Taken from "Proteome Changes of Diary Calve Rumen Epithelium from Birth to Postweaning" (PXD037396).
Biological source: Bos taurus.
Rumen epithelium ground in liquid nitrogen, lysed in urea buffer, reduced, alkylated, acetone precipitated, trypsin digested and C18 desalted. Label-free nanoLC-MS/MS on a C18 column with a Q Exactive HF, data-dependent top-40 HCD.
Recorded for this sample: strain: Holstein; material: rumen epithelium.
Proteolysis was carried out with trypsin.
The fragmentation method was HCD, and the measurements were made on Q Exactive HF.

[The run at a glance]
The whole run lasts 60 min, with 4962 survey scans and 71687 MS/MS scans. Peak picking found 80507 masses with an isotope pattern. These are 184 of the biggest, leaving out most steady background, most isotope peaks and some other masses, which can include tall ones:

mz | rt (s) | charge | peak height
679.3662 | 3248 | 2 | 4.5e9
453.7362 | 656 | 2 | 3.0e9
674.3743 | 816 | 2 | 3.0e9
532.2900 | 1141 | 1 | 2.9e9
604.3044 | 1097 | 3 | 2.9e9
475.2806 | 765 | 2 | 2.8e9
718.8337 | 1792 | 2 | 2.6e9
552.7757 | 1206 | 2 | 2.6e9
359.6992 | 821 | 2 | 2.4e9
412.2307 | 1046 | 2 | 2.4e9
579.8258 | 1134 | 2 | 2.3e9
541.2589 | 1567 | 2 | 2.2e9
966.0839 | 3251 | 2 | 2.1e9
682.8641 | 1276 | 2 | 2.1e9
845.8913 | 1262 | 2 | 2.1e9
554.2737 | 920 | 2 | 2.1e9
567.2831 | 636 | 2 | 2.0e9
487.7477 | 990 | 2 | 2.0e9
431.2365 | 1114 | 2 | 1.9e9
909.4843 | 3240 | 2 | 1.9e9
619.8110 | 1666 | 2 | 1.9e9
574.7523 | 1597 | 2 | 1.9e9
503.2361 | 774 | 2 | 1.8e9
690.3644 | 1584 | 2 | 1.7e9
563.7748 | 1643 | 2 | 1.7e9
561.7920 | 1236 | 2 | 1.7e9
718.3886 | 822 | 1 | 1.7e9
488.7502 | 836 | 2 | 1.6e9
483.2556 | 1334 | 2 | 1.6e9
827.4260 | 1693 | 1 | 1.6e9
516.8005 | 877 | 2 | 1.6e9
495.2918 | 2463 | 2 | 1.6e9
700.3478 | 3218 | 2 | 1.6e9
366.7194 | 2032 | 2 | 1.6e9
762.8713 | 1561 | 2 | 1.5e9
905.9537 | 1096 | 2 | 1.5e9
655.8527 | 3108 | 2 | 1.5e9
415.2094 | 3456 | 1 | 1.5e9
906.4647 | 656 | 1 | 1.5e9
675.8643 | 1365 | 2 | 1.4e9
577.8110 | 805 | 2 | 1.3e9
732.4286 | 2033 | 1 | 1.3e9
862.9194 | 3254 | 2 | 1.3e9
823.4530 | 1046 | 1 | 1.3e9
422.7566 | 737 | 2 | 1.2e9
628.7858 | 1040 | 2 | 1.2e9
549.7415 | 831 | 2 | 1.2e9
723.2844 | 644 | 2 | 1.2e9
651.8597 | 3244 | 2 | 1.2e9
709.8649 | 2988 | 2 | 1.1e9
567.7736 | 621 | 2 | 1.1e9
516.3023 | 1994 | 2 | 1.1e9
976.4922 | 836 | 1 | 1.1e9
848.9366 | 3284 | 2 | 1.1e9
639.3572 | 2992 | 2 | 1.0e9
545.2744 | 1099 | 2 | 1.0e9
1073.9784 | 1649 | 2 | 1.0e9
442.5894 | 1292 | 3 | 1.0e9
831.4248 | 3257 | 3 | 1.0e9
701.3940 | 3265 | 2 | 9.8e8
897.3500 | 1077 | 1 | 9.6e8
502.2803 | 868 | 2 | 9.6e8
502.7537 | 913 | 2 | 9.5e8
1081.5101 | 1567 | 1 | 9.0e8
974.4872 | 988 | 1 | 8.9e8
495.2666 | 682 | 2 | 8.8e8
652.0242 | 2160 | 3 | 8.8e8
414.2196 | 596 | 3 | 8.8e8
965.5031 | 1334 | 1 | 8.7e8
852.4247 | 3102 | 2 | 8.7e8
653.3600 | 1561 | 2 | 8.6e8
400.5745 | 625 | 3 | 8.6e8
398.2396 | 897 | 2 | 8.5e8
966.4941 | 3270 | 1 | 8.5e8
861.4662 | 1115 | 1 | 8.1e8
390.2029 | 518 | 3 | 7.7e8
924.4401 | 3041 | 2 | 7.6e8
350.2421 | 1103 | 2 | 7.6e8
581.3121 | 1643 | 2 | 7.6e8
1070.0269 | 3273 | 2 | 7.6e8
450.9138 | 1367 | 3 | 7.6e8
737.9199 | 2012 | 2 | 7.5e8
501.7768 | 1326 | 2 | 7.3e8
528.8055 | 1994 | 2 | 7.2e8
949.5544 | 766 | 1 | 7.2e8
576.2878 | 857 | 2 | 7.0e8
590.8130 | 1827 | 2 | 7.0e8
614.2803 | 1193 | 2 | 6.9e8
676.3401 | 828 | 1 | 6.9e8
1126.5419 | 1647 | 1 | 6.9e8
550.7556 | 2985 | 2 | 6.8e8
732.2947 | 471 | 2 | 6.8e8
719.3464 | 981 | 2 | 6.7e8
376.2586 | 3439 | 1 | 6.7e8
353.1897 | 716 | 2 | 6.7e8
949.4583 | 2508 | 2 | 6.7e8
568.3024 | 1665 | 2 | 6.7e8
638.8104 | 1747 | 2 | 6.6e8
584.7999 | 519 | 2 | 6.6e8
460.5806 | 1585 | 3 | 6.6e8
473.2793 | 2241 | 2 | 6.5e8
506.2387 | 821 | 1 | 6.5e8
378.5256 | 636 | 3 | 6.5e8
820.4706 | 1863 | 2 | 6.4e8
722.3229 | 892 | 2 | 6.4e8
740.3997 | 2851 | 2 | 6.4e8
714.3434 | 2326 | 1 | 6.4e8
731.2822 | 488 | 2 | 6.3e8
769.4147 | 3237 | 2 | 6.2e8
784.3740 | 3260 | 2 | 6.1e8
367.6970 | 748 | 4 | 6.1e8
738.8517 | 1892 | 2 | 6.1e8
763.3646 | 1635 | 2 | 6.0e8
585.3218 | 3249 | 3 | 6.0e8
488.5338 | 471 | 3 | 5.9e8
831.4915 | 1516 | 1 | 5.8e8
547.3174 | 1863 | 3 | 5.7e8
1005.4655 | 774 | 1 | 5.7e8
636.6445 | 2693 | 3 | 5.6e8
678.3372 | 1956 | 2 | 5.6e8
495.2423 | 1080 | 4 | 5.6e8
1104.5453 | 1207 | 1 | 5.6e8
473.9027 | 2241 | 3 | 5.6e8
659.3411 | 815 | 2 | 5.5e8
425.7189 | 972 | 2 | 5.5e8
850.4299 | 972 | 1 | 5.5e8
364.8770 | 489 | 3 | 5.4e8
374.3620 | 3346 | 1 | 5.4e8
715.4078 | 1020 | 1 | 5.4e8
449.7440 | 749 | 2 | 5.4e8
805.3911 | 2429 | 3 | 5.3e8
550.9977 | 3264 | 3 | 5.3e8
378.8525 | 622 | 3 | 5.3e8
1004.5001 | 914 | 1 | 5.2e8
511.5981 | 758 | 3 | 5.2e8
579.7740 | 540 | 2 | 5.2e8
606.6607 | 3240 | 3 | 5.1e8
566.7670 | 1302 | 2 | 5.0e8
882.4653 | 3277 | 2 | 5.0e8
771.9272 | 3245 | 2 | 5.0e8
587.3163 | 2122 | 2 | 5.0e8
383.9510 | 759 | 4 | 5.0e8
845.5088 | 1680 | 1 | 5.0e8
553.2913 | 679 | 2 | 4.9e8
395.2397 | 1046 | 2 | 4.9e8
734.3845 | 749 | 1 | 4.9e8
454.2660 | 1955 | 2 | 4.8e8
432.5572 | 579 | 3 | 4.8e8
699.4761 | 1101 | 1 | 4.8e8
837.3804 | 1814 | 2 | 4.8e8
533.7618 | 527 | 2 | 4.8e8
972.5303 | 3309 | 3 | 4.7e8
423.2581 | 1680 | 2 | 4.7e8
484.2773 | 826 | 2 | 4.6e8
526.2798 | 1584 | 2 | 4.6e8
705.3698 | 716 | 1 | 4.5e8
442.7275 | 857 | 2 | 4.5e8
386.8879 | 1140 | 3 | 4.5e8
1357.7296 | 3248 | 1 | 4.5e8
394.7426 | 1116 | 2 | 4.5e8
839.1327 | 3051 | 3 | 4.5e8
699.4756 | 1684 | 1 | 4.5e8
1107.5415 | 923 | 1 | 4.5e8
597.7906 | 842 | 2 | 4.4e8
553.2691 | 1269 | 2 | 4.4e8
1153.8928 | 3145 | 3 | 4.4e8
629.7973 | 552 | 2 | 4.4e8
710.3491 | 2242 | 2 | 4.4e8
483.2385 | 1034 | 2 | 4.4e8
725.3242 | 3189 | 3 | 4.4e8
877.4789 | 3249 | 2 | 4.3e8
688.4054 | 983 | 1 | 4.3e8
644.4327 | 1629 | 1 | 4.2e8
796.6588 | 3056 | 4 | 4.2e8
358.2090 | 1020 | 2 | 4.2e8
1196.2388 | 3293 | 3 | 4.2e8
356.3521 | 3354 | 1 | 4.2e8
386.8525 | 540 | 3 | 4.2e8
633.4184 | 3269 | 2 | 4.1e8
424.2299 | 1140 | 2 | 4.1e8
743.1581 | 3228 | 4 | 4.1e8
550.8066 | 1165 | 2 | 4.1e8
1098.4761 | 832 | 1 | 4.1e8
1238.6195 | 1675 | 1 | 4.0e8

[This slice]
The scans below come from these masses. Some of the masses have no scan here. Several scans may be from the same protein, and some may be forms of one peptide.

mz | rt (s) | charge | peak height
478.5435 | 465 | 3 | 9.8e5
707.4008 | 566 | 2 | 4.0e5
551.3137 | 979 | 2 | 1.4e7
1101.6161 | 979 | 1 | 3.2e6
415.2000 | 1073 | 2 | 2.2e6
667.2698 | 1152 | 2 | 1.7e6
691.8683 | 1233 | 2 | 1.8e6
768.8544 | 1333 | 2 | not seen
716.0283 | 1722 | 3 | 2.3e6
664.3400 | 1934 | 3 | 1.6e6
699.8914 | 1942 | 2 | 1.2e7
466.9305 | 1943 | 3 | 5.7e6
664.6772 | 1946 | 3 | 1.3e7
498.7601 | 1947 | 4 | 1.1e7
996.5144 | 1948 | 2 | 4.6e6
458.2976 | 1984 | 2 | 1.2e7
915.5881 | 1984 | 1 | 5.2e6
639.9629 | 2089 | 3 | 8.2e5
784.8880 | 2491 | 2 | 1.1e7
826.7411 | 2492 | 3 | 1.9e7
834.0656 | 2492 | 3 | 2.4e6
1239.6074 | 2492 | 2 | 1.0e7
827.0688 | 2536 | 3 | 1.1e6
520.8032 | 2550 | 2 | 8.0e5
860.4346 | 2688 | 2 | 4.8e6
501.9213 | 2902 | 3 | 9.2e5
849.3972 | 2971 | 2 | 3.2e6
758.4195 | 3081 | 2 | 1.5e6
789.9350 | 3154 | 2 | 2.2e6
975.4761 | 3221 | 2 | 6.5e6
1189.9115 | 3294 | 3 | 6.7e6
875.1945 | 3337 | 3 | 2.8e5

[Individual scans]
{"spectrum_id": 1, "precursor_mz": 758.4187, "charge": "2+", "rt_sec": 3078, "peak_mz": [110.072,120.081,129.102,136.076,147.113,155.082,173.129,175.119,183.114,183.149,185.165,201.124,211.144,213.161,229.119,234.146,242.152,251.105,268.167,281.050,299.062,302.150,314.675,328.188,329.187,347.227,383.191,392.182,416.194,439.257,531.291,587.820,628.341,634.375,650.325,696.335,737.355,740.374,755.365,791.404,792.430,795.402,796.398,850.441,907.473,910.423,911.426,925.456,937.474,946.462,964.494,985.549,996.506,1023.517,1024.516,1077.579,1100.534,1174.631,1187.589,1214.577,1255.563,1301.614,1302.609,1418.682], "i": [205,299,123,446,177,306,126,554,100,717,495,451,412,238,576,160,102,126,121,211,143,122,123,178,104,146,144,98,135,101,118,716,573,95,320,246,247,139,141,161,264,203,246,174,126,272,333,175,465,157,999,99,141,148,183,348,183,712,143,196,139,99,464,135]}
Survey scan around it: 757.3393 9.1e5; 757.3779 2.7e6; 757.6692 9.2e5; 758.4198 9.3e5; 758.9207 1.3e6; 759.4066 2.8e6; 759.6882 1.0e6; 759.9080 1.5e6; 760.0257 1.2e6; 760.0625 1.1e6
Peptide matches:
  LDLPIGDSASSLLSK (prob. 99%)
Annotated peaks:
y(1)+ +K	147.113
y(2)+ +S	234.146
y(3)+ +L	347.227
y(6)+ +SSL	634.375
y(9)+ +DSA	907.473
y(10)+ +G	964.494
y(11)+ +I	1077.579
y(12)+ +P	1174.631
y(12)++	587.820
b(2)+ +LD	229.119
b(4)+ +LP	439.257
y(1)-H2O+	129.102
a(2)+	201.124
int(PIG)	268.167
int(PIGD)	383.191
Apparently also in the isolation window: LVDYLDVGFDTTR/2 at m/z 757.38, with y(1)+ 175.119, b(2)+ 213.161, b(3)+ 328.188, y(6)+ 696.335, y(7)+ 795.402, y(8)+ 910.423, y(9)+ 1023.517

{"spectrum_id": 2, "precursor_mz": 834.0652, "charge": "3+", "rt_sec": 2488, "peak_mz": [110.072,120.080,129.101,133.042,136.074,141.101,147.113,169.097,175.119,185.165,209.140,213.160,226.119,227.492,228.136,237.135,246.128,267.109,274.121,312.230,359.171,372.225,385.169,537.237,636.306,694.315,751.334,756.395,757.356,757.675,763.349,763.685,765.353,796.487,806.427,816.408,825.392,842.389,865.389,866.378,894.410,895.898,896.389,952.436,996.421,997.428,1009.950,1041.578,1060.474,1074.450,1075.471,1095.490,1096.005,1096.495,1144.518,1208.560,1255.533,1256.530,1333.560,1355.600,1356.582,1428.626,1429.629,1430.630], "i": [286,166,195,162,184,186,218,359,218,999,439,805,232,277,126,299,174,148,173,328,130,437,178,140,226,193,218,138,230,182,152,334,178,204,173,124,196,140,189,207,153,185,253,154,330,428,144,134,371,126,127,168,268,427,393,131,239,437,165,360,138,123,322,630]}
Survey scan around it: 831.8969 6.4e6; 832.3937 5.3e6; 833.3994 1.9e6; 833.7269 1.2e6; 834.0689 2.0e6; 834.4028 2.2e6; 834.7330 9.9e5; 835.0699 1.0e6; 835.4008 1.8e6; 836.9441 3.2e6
Peptide matches:
  VIPATDLSEQISTAGTEASGTGNMK with a sodium ion in place of a proton (+21.982 Da); the site is not settled (prob. 40%)
Annotated peaks:
y(1)+ +K	147.113
y(7)+	694.315
y(8)+ +A	765.353
y(11)+ +GTE[+21.9819]	1074.450
y(14)+ +STA	1333.560
y(18)++	895.898
y(19)++ +L	952.436
y(20)++ +D	1009.950
y(21)++ +T	1060.474
y(22)++ +A	1096.005
y(23)++ +P	1144.518
y(23)+++	763.349
b(2)+ +VI	213.160
y(1)-H2O+	129.101
y(15)-H2O+	1428.626
y(15)-NH3+	1429.629
a(2)+	185.165
int(PATD)	385.169
y(23)+++ 13C	763.685

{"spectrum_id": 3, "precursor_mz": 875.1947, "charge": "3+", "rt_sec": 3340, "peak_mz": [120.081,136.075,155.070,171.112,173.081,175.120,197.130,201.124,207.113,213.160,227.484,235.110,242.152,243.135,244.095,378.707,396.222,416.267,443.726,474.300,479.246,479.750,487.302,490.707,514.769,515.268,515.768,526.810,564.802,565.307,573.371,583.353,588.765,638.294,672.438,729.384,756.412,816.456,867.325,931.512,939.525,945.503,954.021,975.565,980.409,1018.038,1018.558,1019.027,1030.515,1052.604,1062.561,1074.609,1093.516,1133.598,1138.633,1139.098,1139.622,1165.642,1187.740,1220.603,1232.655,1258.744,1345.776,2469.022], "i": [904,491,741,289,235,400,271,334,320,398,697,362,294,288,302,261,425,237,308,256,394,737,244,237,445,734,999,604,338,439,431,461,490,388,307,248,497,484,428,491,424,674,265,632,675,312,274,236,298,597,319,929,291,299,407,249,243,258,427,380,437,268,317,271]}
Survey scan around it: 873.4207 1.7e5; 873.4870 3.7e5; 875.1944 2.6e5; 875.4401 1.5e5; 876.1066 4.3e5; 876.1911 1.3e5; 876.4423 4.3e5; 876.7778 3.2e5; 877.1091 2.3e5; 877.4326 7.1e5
Peptide matches:
  C[+57.0215]RWILPLLLLSAIVFDIIALAGR (prob. 90%)
Annotated peaks:
y(1)+ +R	175.120
y(4)+ +LAG	416.267
y(5)+ +A	487.302
y(9)+	975.565
y(12)+ +AIV	1258.744
y(13)+ +S	1345.776
b(5)+	729.384
b(7)+ +PL	939.525
b(8)+ +L	1052.604
b(8)++	526.810
b(9)++ +L	583.353
imm(F)	120.081

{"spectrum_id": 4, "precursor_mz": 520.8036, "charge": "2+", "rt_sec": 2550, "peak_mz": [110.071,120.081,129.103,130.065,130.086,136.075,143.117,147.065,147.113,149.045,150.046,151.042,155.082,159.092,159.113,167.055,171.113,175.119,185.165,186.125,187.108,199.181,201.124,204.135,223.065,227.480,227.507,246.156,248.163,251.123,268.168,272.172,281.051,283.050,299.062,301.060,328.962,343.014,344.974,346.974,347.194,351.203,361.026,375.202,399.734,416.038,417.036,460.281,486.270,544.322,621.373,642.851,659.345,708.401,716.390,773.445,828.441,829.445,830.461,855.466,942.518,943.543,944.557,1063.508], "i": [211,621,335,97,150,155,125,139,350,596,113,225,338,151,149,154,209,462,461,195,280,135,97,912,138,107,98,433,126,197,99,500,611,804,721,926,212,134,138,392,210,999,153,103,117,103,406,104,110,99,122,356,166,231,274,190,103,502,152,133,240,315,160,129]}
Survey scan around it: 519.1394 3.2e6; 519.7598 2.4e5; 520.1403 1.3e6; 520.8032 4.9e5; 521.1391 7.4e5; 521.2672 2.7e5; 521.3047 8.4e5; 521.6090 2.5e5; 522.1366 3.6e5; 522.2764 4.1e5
Peptide matches:
  PGLAELIAEK (prob. 80%)
Annotated peaks:
y(1)+ +K	147.113
y(3)+ +AE	347.194
y(4)+ +I	460.281
y(7)+ +AEL	773.445
y(9)+ +GL	943.543
b(2)+ +PG	155.082
b(3)+ +L	268.168
y(1)-H2O+	129.103
y(1)-NH3+	130.086

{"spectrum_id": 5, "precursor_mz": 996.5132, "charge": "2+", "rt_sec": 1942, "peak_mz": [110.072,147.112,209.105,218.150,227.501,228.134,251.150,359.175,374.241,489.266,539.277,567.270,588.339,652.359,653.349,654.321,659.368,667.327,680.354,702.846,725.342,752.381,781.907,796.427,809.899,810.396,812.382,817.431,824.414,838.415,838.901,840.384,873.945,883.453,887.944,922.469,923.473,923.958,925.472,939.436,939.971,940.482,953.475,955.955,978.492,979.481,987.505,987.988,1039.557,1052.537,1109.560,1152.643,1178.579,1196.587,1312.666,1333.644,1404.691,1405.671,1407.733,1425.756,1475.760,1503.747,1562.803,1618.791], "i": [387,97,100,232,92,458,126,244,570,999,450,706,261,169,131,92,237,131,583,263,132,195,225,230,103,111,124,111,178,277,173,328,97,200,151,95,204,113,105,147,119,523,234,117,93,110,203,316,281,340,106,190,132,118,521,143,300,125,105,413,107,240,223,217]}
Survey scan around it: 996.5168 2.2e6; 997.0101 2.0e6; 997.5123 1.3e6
Peptide matches:
  INMAHLC[+57.0215]IVGSHAVN[+0.9840]GVAK (prob. 99%)
Annotated peaks:
y(1)+ +K	147.112
y(2)+ +A	218.150
y(4)+ +GV	374.241
y(5)+ +N[+0.9840]	489.266
y(6)+ +V	588.339
y(7)+ +A	659.368
y(8)+ +H	796.427
y(9)+ +S	883.453
y(10)+ +G	940.482
y(11)+ +V	1039.557
y(12)+ +I	1152.643
y(13)+ +C[+57.0215]	1312.666
y(14)+ +L	1425.756
y(15)+ +H	1562.803
y(15)++	781.907
y(16)++ +A	817.431
y(18)++ +NM	939.971
b(2)+ +IN	228.134
b(3)+ +M	359.175
b(5)+ +AH	567.270
b(6)+ +L	680.354
b(7)+ +C[+57.0215]	840.384
b(8)+ +I	953.475
b(9)+ +V	1052.537
b(10)+ +G	1109.560
b(11)+ +S	1196.587
b(12)+ +H	1333.644
b(12)++	667.327
b(13)+ +A	1404.691
b(13)++	702.846
b(14)+ +V	1503.747
b(14)++	752.381
b(15)+ +N[+0.9840]	1618.791
b(15)++	809.899
b(16)++ +G	838.415
b(17)++ +V	887.944
b(18)++ +A	923.473
y(10)-H2O+	922.469
y(14)-H2O+	1407.733
y(17)-H2O++	873.945
b(11)-H2O+	1178.579
a(5)+	539.277
a(6)+	652.359
a(8)+	925.472
a(14)+	1475.760
p-H2O++	987.505
p-NH3++	987.988
int(AH)	209.105
int(HL)	251.150
imm(H)	110.072
b(15)++ 13C	810.396

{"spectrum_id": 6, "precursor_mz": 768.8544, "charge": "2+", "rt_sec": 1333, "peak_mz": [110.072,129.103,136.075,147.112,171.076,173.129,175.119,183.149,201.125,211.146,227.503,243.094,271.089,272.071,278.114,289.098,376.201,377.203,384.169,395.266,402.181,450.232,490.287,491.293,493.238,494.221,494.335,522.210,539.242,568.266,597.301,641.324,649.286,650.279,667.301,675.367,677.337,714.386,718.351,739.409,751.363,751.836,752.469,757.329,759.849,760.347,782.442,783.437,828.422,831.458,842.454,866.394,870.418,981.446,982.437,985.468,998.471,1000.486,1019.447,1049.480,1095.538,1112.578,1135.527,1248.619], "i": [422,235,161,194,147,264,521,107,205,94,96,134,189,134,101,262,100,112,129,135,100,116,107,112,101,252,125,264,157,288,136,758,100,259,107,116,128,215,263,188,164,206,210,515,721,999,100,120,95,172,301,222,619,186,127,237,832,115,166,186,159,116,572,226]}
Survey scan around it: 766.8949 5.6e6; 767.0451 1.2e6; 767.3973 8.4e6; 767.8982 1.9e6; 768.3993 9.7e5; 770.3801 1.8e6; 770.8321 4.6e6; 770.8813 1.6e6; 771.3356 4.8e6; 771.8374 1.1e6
Peptide matches:
  QC[+57.0215]LHQIC[+57.0215]FTSSR (prob. 99%)
Annotated peaks:
y(1)+ +R	175.119
y(4)+ +TSS	450.232
y(5)+ +F	597.301
y(6)+ +C[+57.0215]	757.329
y(7)+ +I	870.418
y(8)+ +Q	998.471
y(9)+ +H	1135.527
y(9)++	568.266
y(10)+ +L	1248.619
b(2)+ +QC[+57.0215]	289.098
b(3)+ +L	402.181
b(4)+ +H	539.242
b(5)+ +Q	667.301
y(8)-NH3+	981.446
b(2)-H2O+	271.089
b(2)-NH3+	272.071
b(3)-H2O+	384.169
b(4)-NH3+	522.210
b(5)-H2O+	649.286
b(5)-NH3+	650.279
p-H2O++	759.849
p-NH3++	760.347
imm(H)	110.072

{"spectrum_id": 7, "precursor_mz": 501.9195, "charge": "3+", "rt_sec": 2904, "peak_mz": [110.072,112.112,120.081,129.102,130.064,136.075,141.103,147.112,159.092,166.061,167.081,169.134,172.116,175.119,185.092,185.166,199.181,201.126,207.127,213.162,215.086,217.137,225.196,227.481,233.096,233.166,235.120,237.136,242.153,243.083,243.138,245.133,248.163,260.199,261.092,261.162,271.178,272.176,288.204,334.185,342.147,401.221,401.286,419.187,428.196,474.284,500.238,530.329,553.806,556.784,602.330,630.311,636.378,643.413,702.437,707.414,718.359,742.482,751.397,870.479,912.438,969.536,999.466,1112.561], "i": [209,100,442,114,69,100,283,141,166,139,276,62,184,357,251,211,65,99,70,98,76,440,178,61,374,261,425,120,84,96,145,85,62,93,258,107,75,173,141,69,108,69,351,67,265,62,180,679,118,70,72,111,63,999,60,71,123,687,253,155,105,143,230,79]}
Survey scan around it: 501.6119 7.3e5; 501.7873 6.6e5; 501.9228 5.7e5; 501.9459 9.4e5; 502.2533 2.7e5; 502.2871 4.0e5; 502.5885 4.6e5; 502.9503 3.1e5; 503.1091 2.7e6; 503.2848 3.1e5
Peptide matches:
  MLFLSGHEDWIR (prob. 99%)
Annotated peaks:
y(1)+ +R	175.119
y(2)+ +I	288.204
y(3)+ +W	474.284
y(5)+ +ED	718.359
y(7)+ +GH	912.438
y(8)+ +S	999.466
y(8)++	500.238
y(9)+ +L	1112.561
y(9)++	556.784
y(10)++ +F	630.311
b(2)+ +ML	245.133
y(2)-NH3+	271.178
a(2)+	217.137
imm(H)	110.072
imm(F)	120.081
imm(W)	159.092

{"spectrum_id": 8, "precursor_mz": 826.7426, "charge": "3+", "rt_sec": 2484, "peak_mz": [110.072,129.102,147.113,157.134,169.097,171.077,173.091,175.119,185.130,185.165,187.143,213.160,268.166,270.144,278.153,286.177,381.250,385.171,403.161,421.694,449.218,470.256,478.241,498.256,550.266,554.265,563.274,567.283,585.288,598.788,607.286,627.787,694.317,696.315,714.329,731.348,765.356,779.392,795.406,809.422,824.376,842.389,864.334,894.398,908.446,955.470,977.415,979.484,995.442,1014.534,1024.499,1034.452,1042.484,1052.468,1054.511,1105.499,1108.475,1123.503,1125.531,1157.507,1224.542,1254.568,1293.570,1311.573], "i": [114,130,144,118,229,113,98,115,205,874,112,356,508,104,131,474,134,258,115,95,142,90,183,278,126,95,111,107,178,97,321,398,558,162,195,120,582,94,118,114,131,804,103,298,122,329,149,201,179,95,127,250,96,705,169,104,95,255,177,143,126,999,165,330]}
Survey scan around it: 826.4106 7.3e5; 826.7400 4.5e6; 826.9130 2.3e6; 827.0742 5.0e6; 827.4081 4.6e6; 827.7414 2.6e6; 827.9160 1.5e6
Peptide matches:
  VIPATDLSEQISTAGTEASGTGNMK (prob. 99%)
Annotated peaks:
y(1)+ +K	147.113
y(2)+ +M	278.153
y(4)+ +GN	449.218
y(5)+ +T	550.266
y(6)+ +G	607.286
y(7)+ +S	694.317
y(8)+ +A	765.356
y(9)+ +E	894.398
y(10)+ +T	995.442
y(11)+ +G	1052.468
y(12)+ +A	1123.503
y(13)+ +T	1224.542
y(14)+ +S	1311.573
b(2)+ +VI	213.160
b(4)+ +PA	381.250
y(1)-H2O+	129.102
y(11)-H2O+	1034.452
y(12)-H2O+	1105.499
y(14)-H2O+	1293.570
a(2)+	185.165
int(PAT)	270.144
int(PATD)	385.171
int(PATDL)	498.256
int(PATDLS)	585.288

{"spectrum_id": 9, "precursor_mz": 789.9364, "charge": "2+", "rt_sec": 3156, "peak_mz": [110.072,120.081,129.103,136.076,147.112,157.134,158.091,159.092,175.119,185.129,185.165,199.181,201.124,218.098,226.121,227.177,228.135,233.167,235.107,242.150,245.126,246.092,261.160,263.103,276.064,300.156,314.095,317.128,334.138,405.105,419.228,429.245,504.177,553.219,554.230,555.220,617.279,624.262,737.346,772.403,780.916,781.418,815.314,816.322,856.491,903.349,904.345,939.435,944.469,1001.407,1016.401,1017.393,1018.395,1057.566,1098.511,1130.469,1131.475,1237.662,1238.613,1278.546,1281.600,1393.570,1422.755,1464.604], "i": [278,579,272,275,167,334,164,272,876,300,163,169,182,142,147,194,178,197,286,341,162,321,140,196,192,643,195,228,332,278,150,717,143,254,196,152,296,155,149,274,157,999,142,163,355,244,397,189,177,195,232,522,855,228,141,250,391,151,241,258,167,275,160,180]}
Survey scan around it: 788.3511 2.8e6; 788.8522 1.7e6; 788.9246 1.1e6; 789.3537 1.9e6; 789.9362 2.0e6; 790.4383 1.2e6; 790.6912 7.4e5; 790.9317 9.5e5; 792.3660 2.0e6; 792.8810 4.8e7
Peptide matches:
  RGQPFQMVLFLSR (prob. 60%)
Annotated peaks:
y(1)+ +R	175.119
y(10)+	1237.662
y(12)+ +GQ	1422.755
b(8)+	944.469
b(9)+ +L	1057.566
y(1)-NH3+	158.091
y(2)-NH3+	245.126
p-H2O++	780.916
p-NH3++	781.418
imm(F)	120.081

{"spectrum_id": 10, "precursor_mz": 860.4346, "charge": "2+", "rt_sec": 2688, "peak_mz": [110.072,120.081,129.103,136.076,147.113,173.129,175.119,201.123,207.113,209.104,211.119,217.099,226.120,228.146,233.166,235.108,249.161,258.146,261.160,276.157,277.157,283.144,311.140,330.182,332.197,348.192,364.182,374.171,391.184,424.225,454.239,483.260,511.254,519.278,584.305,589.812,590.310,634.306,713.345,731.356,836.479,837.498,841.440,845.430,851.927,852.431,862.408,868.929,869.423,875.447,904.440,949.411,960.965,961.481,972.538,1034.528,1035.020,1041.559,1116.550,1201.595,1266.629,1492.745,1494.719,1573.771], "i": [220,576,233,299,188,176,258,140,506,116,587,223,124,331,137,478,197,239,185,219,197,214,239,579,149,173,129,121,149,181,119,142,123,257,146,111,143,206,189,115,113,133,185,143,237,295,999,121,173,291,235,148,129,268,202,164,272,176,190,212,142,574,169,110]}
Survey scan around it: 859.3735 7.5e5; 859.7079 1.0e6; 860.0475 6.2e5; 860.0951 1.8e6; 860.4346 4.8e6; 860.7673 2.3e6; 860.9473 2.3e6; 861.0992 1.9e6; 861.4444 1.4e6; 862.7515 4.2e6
Peptide matches:
  ARPEFMLPVHFYGR (prob. 90%)
Annotated peaks:
y(1)+ +R	175.119
y(7)+	875.447
y(12)+	1492.745
b(2)+ +AR	228.146
b(4)+ +PE	454.239
b(7)+ +FML	845.430
b(9)+ +PV	1041.559
b(10)++ +H	589.812
b(2)-NH3+	211.119
p-NH3++	851.927
int(PEF)	374.171
imm(H)	110.072
imm(F)	120.081
imm(Y)	136.076
b(10)++ 13C	590.310
p-NH3++ 13C	852.431

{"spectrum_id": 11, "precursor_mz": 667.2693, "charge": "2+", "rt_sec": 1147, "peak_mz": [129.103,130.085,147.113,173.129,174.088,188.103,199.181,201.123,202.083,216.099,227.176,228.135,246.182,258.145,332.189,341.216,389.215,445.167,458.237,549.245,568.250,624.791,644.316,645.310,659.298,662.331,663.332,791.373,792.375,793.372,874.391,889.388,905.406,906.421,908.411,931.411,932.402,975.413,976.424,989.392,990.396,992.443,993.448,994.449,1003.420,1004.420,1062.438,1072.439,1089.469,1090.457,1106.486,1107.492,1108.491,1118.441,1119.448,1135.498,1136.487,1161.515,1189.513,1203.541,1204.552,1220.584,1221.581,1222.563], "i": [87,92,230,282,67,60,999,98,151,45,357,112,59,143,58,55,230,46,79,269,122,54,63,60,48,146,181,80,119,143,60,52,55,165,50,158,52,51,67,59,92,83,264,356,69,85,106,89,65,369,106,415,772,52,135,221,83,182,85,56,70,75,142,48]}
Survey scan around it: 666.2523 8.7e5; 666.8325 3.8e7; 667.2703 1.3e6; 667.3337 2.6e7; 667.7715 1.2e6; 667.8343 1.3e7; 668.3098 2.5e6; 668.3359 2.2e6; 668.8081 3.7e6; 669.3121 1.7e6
Peptide matches:
  NTEDDDWGPER (prob. 90%)
Annotated peaks:
y(4)+	458.237
y(5)+ +W	644.316
y(8)+ +DDD	989.392
y(9)+ +E	1118.441
b(2)+ +NT	216.099
a(2)+	188.103
Apparently also in the isolation window: ILNSNELC[+57.0215]GGQK/2 at m/z 666.83, with y(1)+ 147.113, b(2)+ 227.176, y(4)+ 389.215, y(5)+ 549.245, y(6)+ 662.331, y(7)+ 791.373, y(9)+ 992.443, y(10)+ 1106.486

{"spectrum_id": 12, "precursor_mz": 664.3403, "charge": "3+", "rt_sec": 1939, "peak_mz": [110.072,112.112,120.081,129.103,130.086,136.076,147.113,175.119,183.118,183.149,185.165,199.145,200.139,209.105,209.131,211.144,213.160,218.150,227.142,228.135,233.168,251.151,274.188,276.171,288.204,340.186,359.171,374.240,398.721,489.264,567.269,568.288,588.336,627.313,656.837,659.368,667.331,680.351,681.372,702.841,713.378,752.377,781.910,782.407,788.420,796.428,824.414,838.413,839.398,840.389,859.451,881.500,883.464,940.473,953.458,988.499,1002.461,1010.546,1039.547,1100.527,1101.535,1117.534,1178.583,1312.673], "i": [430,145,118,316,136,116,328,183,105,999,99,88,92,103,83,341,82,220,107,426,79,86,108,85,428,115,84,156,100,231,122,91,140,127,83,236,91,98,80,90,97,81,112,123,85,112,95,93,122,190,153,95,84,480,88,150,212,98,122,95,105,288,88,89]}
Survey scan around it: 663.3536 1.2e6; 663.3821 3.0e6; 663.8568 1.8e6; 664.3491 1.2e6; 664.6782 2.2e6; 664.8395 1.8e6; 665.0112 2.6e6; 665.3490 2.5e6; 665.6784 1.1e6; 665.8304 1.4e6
Against scan 5, the neutral mass is about 1.01 Da lighter. Shared peaks include that scan's b(7)+, b(8)+, b(12)++, b(13)++, b(14)++, y(1)+, y(2)+ and y(4)+.
Peptide matches:
  INMAHLC[+57.0215]IVGSHAVNGVAK (prob. 90%)
Annotated peaks:
y(1)+ +K	147.113
y(2)+ +A	218.150
y(4)+ +GV	374.240
b(2)+ +IN	228.135
b(3)+ +M	359.171
b(5)+ +AH	567.269
b(6)+ +L	680.351
b(7)+ +C[+57.0215]	840.389
b(8)+ +I	953.458
b(12)++	667.331
b(13)++ +A	702.841
b(14)++ +V	752.377
y(1)-H2O+	129.103
y(1)-NH3+	130.086
b(11)-H2O+	1178.583
a(2)+	200.139
imm(H)	110.072

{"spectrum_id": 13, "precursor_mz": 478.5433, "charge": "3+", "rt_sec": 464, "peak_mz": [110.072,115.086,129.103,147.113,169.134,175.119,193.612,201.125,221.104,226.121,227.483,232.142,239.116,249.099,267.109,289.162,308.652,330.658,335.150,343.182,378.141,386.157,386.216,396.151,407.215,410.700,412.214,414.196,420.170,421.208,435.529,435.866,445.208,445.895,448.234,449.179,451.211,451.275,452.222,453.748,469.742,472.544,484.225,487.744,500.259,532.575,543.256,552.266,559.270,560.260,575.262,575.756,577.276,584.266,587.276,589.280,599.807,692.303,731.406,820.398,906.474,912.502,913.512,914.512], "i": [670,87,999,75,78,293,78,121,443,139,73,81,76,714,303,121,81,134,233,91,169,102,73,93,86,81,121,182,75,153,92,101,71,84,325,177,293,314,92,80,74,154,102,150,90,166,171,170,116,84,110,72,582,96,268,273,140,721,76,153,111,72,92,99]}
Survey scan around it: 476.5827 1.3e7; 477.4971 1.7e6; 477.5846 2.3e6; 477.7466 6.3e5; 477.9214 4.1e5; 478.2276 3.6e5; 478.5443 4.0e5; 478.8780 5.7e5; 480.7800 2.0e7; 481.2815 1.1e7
Peptide matches:
  EHEAM[+15.9949]KDELC[+57.0215]R (prob. 99%)
Annotated peaks:
y(1)+ +R	175.119
y(2)+ +C[+57.0215]	335.150
y(3)+ +L	448.234
y(4)+ +E	577.276
y(5)+ +D	692.303
y(6)+ +K	820.398
y(6)++	410.700
y(7)++ +M[+15.9949]	484.225
y(9)++ +EA	584.266
y(10)+++ +H	435.529
b(2)+ +EH	267.109
b(3)+ +E	396.151
y(4)-H2O+	559.270
y(7)-CH4SO++	452.222
y(9)-CH4SO++	552.266
b(2)-H2O+	249.099
b(3)-H2O+	378.141
b(4)-H2O+	449.179
b(7)-H2O++	420.170
a(2)+	239.116
p-H2O+++	472.544
imm(H)	110.072
y(10)+++ 13C	435.866

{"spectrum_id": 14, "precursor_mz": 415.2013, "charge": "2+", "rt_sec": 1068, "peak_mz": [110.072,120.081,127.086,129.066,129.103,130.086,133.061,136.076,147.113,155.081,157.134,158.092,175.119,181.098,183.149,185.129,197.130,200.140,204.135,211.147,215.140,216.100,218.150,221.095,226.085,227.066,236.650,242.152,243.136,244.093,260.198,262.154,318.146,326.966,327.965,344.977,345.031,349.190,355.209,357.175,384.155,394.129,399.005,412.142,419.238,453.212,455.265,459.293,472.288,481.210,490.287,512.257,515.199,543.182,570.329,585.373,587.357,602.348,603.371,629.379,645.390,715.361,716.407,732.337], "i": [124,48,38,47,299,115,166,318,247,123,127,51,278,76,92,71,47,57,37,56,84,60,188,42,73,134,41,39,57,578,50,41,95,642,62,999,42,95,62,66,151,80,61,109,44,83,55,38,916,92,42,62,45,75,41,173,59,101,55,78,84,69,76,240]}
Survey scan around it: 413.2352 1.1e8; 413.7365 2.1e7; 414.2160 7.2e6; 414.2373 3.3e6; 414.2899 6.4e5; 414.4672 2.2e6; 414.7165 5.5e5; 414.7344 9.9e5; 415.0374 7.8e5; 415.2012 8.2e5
Peptide matches:
  PGYYMAK (prob. 99%)
Annotated peaks:
y(1)+ +K	147.113
y(2)+ +A	218.150
y(3)+ +M	349.190
y(4)+ +Y	512.257
y(6)+ +GY	732.337
b(2)+ +PG	155.081
b(3)+ +Y	318.146
b(4)+ +Y	481.210
y(1)-H2O+	129.103
y(1)-NH3+	130.086
y(2)-H2O+	200.140
a(2)+	127.086
a(4)+	453.212
imm(Y)	136.076

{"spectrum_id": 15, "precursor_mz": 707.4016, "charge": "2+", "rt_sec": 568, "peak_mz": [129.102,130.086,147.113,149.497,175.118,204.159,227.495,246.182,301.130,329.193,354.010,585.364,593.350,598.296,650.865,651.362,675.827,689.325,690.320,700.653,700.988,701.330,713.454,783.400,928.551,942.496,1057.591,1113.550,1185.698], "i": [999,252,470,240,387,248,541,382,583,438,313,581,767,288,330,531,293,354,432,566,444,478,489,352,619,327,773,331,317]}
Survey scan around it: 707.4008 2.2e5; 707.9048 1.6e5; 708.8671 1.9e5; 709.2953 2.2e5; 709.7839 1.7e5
Peptide matches:
  IDKESQKPLEVK (prob. 99%)
Annotated peaks:
y(1)+ +K	147.113
y(2)+ +V	246.182
y(5)+ +PLE	585.364
y(6)+ +K	713.454
y(8)+ +SQ	928.551
y(9)+ +E	1057.591
y(10)+ +K	1185.698
y(10)++	593.350
y(11)++ +D	650.865
y(1)-H2O+	129.102
y(1)-NH3+	130.086

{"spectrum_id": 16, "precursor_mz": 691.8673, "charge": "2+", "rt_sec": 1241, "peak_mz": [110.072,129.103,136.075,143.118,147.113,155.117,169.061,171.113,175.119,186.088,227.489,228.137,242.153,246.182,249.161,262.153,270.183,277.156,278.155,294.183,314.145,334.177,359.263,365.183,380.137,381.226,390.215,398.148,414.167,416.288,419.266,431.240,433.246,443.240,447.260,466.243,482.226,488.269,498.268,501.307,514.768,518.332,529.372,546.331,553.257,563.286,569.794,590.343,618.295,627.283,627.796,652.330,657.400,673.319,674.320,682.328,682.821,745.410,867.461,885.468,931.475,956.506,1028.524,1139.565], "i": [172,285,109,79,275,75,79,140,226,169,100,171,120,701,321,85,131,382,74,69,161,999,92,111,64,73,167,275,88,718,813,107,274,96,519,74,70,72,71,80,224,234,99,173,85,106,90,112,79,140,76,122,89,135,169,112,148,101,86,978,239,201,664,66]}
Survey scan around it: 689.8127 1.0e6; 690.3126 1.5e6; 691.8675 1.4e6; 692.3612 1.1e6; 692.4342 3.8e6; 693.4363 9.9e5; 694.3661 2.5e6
Peptide matches:
  GQQLAPPTADAVSK (prob. 90%)
Annotated peaks:
y(1)+ +K	147.113
y(9)+	885.468
y(9)++	443.240
y(10)+ +A	956.506
b(2)+ +GQ	186.088
b(3)+ +Q	314.145
b(5)+ +LA	498.268
y(1)-H2O+	129.103
y(9)-H2O+	867.461
b(2)-NH3+	169.061

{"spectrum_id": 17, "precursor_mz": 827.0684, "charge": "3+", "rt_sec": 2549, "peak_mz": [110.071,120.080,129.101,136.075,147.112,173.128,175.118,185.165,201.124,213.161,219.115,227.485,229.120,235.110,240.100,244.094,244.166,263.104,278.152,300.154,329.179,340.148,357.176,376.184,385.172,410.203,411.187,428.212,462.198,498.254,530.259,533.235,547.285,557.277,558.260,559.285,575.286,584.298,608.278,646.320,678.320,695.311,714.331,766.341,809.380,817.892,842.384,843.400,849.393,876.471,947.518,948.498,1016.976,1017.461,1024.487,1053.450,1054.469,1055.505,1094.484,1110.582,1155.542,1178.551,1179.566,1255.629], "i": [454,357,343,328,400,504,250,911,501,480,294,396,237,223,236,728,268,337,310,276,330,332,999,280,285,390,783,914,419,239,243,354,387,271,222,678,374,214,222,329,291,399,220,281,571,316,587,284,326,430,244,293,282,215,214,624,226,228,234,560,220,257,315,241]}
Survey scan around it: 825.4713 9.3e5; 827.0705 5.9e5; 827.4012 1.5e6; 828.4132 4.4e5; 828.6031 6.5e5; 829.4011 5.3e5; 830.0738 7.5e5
Relative to scan 8, this peptide measures about 0.98 Da heavier. Shared peaks include that scan's b(2)+, y(1)+ and y(2)+. Moved by the same mass: scan 8's y(6)+ to 608.278, y(7)+ to 695.311, y(8)+ to 766.341, y(11)+ to 1053.450.
Peptide matches:
  VIPATDLSEQISTAGTEASGTGN[+0.9840]MK (prob. 85%)
Annotated peaks:
y(1)+ +K	147.112
y(2)+ +M	278.152
y(6)+	608.278
y(7)+ +S	695.311
y(8)+ +A	766.341
y(11)+ +GTE	1053.450
b(2)+ +VI	213.161
y(1)-H2O+	129.101
y(5)-H2O+	533.235
a(2)+	185.165

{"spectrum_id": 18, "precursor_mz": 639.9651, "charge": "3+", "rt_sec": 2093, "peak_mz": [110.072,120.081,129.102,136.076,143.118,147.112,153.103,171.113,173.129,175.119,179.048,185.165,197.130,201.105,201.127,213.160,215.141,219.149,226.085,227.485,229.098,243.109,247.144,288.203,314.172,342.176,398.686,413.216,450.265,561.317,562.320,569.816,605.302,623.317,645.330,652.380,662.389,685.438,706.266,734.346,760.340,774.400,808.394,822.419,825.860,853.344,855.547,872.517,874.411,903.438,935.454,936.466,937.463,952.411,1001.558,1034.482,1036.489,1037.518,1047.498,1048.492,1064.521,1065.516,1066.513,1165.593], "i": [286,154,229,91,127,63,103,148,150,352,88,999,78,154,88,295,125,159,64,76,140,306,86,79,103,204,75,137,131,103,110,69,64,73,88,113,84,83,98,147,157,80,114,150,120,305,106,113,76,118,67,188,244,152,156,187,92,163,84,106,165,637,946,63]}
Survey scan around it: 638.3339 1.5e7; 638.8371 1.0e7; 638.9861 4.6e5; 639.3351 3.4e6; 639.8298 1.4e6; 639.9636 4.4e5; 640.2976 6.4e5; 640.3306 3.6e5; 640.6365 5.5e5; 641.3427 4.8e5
Peptide matches:
  VAPMLETSHVFC[+57.0215]C[+57.0215]PNR (prob. 90%)
Annotated peaks:
y(1)+ +R	175.119
y(6)+	853.344
y(7)+ +V	952.411
y(12)++	760.340
y(13)++ +M	825.860
b(2)+ +VA	171.113
b(2)-H2O+	153.103
b(6)-H2O+	623.317
a(2)+	143.118
imm(H)	110.072
imm(F)	120.081

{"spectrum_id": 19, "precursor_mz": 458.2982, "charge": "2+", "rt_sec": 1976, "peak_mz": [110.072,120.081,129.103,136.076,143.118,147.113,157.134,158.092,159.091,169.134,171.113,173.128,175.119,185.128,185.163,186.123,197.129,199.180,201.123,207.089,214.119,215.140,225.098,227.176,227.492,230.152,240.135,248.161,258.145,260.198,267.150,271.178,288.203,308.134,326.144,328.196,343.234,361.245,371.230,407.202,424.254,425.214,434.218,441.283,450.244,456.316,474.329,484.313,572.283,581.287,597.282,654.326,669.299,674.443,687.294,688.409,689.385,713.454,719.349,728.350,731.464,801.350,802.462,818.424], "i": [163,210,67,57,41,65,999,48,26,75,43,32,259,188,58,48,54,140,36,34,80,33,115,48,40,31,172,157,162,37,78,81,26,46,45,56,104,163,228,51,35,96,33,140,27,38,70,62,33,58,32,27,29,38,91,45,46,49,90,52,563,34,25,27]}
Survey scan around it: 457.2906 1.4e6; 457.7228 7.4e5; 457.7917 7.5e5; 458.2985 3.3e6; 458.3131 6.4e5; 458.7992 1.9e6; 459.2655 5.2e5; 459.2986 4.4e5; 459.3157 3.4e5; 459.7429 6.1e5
Peptide matches:
  AIGSLIITK (prob. 99%)
Annotated peaks:
y(1)+ +K	147.113
y(2)+ +T	248.161
y(3)+ +I	361.245
y(4)+ +I	474.329
y(6)+ +SL	674.443
y(7)+ +G	731.464
b(2)+ +AI	185.128
y(1)-H2O+	129.103
y(2)-H2O+	230.152
y(3)-H2O+	343.234
y(4)-H2O+	456.316
y(7)-H2O+	713.454
b(5)-H2O+	424.254
a(2)+	157.134
int(IG-CO)	143.118
int(IG)	171.113
int(SL-CO)	173.128
int(IT-H2O)	197.129
int(LI-CO)	199.180
int(SL)	201.123
int(IT)	215.140
int(LI)	227.176
int(IGS-H2O)	240.135
int(IGS)	258.145
int(IGSL)	371.230

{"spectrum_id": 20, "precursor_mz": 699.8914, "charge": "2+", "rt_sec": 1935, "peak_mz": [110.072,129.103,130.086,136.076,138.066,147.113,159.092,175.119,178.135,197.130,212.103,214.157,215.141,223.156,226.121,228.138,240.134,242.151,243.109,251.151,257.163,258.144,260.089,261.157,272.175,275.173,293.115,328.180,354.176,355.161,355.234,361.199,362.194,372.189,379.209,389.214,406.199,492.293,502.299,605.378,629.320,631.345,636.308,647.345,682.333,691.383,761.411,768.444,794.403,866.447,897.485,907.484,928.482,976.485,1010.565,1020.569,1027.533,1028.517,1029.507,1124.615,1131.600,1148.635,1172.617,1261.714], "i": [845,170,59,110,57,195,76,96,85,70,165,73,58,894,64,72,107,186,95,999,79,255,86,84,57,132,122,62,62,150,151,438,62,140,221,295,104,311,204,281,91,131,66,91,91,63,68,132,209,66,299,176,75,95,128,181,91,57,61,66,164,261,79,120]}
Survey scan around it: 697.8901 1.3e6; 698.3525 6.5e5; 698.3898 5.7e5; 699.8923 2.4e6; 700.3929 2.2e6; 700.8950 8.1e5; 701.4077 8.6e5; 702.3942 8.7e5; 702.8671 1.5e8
Peptide matches:
  HLQIIYEINQK (prob. 99%)
Annotated peaks:
y(1)+ +K	147.113
y(2)+ +Q	275.173
y(3)+ +N	389.214
y(4)+ +I	502.299
y(5)+ +E	631.345
y(6)+ +Y	794.403
y(7)+ +I	907.484
y(8)+ +I	1020.569
y(9)+ +Q	1148.635
y(10)+ +L	1261.714
b(2)+ +HL	251.151
b(3)+ +Q	379.209
b(4)+ +I	492.293
b(5)+ +I	605.378
b(6)+ +Y	768.444
b(7)+ +E	897.485
b(8)+ +I	1010.565
b(9)+ +N	1124.615
y(1)-H2O+	129.103
y(1)-NH3+	130.086
y(2)-H2O+	257.163
y(2)-NH3+	258.144
y(3)-NH3+	372.189
y(9)-NH3+	1131.600
b(3)-H2O+	361.199
a(2)+	223.156
p-NH3++	691.383
int(LQ-CO)	214.157
int(LQ)	242.151
int(NQ)	243.109
int(YE)	293.115
int(LQI)	355.234
int(IYE)	406.199
imm(H)	110.072
imm(Y)	136.076

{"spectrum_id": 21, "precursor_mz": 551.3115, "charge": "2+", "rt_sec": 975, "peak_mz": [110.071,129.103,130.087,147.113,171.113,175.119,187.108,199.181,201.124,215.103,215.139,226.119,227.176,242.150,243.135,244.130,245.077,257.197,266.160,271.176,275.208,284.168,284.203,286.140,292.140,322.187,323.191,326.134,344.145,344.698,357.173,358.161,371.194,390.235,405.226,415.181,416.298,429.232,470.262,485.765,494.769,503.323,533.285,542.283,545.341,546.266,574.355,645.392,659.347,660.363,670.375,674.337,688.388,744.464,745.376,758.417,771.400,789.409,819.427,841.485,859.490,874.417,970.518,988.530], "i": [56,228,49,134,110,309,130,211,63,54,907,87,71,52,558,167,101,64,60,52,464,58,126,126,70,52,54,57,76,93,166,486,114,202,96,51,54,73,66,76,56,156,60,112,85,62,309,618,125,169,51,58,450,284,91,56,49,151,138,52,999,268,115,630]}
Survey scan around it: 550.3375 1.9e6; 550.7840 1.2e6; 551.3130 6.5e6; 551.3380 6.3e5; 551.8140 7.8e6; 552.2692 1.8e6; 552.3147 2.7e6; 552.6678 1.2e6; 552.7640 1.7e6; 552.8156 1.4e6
Peptide matches:
  IEDVAALDKK (prob. 99%)
Annotated peaks:
y(1)+ +K	147.113
y(2)+ +K	275.208
y(3)+ +D	390.235
y(4)+ +L	503.323
y(5)+ +A	574.355
y(6)+ +A	645.392
y(7)+ +V	744.464
y(8)+ +D	859.490
y(9)+ +E	988.530
y(9)++	494.769
b(2)+ +IE	243.135
b(3)+ +D	358.161
y(1)-H2O+	129.103
y(1)-NH3+	130.087
y(2)-H2O+	257.197
y(8)-H2O+	841.485
y(9)-H2O+	970.518
y(9)-H2O++	485.765
a(2)+	215.139
int(VA)	171.113
int(DV-CO)	187.108
int(DV)	215.103
int(VAA)	242.150
int(DK)	244.130
int(ED)	245.077
int(DVA)	286.140
int(EDV-H2O)	326.134
int(EDV)	344.145
int(AALD)	371.194
int(EDVA)	415.181

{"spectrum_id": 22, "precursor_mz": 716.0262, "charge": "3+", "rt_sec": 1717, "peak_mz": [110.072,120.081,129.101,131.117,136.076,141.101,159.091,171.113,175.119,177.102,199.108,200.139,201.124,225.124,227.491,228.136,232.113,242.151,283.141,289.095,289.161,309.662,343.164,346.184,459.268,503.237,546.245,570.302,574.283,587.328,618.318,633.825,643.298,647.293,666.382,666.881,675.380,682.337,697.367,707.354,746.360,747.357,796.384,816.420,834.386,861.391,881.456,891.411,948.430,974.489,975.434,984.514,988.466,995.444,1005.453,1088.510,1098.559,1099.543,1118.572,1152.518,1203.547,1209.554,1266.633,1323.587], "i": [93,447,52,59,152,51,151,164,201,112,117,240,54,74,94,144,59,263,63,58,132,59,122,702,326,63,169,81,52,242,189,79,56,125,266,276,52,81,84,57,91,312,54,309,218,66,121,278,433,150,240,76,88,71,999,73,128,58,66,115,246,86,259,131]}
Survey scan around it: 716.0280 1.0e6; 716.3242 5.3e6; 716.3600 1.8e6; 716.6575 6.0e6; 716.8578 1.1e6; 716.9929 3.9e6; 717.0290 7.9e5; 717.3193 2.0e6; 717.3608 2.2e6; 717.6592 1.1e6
Peptide matches:
  TPWGLSTHPAGGPAPTPSTGTR (prob. 90%)
Annotated peaks:
y(1)+ +R	175.119
y(6)+	618.318
y(6)++	309.662
y(8)+ +PT	816.420
y(10)+ +PA	984.514
y(12)+ +GG	1098.559
y(14)+ +PA	1266.633
y(14)++	633.825
y(17)++ +STH	796.384
y(19)++ +GL	881.456
y(20)++ +W	974.489
b(2)+ +TP	199.108
a(2)+	171.113
int(PAGG)	283.141
imm(H)	110.072
imm(W)	159.091
Apparently also in the isolation window: NIDINDVTPNC[+57.0215]R/2 at m/z 715.84, with b(2)+ 228.136, b(3)+ 343.164, y(4)+ 546.245, y(5)+ 647.293, y(6)+ 746.360, y(7)+ 861.391, y(8)+ 975.434, y(9)+ 1088.510, y(10)+ 1203.547

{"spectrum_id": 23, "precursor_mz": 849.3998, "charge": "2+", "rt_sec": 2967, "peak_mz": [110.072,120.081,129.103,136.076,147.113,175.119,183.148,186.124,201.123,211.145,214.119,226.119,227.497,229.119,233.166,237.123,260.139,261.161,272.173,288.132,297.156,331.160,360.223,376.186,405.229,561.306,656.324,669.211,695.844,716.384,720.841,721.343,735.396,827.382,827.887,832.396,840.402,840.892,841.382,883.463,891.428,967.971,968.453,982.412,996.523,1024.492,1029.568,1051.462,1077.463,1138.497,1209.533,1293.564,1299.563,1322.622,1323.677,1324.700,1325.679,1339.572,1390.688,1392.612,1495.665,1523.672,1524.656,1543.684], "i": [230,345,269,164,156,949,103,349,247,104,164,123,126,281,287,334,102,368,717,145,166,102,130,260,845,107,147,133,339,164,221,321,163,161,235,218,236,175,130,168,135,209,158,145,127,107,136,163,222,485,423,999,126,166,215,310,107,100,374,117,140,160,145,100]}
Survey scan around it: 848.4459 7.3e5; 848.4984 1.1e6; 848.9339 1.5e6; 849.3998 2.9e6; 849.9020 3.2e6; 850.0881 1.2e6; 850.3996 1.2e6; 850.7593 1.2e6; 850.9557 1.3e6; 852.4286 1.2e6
Peptide matches:
  DLFLASC[+57.0215]SQDC[+57.0215]LIR (prob. 99%)
Annotated peaks:
y(1)+ +R	175.119
y(7)+	891.428
y(8)+ +C[+57.0215]	1051.462
y(9)+ +S	1138.497
y(10)+ +A	1209.533
y(11)+ +L	1322.622
b(2)+ +DL	229.119
b(3)+ +F	376.186
b(13)+	1523.672
b(12)-H2O+	1392.612
a(2)+	201.123
p-H2O++	840.402
p-NH3++	840.892
imm(F)	120.081

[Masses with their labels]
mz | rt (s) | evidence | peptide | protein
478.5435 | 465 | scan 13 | EHEAM[+15.9949]KDELC[+57.0215]R | MFAP5
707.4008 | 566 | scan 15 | IDKESQKPLEVK | NDUFV3
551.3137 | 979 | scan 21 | IEDVAALDKK | PYGL
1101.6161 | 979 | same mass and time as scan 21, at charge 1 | IEDVAALDKK | PYGL
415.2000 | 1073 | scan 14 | PGYYMAK | PYGL
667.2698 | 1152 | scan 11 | NTEDDDWGPER | TGM1
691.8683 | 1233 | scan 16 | GQQLAPPTADAVSK | NDUFV3
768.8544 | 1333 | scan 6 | QC[+57.0215]LHQIC[+57.0215]FTSSR | MFAP5
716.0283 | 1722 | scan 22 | TPWGLSTHPAGGPAPTPSTGTR | NDUFV3
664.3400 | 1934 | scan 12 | INMAHLC[+57.0215]IVGSHAVNGVAK | PYGL
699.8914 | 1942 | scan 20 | HLQIIYEINQK | PYGL
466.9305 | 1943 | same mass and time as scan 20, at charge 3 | HLQIIYEINQK | PYGL
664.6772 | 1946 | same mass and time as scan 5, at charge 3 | INMAHLC[+57.0215]IVGSHAVN[+0.9840]GVAK | PYGL
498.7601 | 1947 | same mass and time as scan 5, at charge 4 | INMAHLC[+57.0215]IVGSHAVN[+0.9840]GVAK | PYGL
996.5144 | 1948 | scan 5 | INMAHLC[+57.0215]IVGSHAVN[+0.9840]GVAK | PYGL
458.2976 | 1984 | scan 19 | AIGSLIITK | TGM1
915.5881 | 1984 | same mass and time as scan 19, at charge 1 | AIGSLIITK | TGM1
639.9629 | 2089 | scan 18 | VAPMLETSHVFC[+57.0215]C[+57.0215]PNR | ELP2
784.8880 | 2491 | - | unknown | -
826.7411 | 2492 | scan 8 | VIPATDLSEQISTAGTEASGTGNMK | PYGL
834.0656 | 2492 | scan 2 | VIPATDLSEQISTAGTEASGTGNMK with a sodium ion in place of a proton (+21.982 Da) (unlocalised) (only a guess) | PYGL, if the peptide is right
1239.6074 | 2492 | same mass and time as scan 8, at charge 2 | VIPATDLSEQISTAGTEASGTGNMK | PYGL
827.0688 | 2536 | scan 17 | VIPATDLSEQISTAGTEASGTGN[+0.9840]MK | PYGL
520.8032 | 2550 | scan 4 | PGLAELIAEK (uncertain) | PYGL, if the peptide is right
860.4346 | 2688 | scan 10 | ARPEFMLPVHFYGR | PYGL
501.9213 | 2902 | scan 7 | MLFLSGHEDWIR | ELP2
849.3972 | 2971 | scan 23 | DLFLASC[+57.0215]SQDC[+57.0215]LIR | ELP2
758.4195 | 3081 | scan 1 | LDLPIGDSASSLLSK | CTPS2
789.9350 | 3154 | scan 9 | RGQPFQMVLFLSR (uncertain) | TGM1, if the peptide is right
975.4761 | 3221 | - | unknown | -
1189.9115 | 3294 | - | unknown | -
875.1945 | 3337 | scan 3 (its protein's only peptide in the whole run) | C[+57.0215]RWILPLLLLSAIVFDIIALAGR | PERP (rests on one peptide)

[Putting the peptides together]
- Scans 5, 8, 10, 12, 14, 17, 20 and 21: 6 peptides of Glycogen phosphorylase, liver form (PYGL, Q0VCM4). These scans cover residues 193-206, 400-410, 440-458, 612-618, 657-681 and 716-725 of its 851 residues. Scans 2 and 4 may belong here too.
- Scans 6 and 13: 2 peptides of Microfibrillar-associated protein 5 (MFAP5, Q28022). These scans cover residues 100-111 and 128-138 of its 170 residues.
- Scans 7, 18 and 23: 3 peptides of Elongator complex protein 2 (ELP2, E1BEP7). These scans cover residues 2-17, 200-211 and 221-234 of its 827 residues.
- Scans 11 and 19: 2 peptides of Protein-glutamine gamma-glutamyltransferase K (TGM1, F1MBB7). These scans cover residues 61-71 and 553-561 of its 847 residues. Scan 9 may belong here too.
- Scans 15, 16 and 22: 3 peptides of NADH:ubiquinone oxidoreductase subunit V3 (NDUFV3, A0A3Q1N7L1). These scans cover residues 102-115, 316-327 and 334-355 of its 512 residues.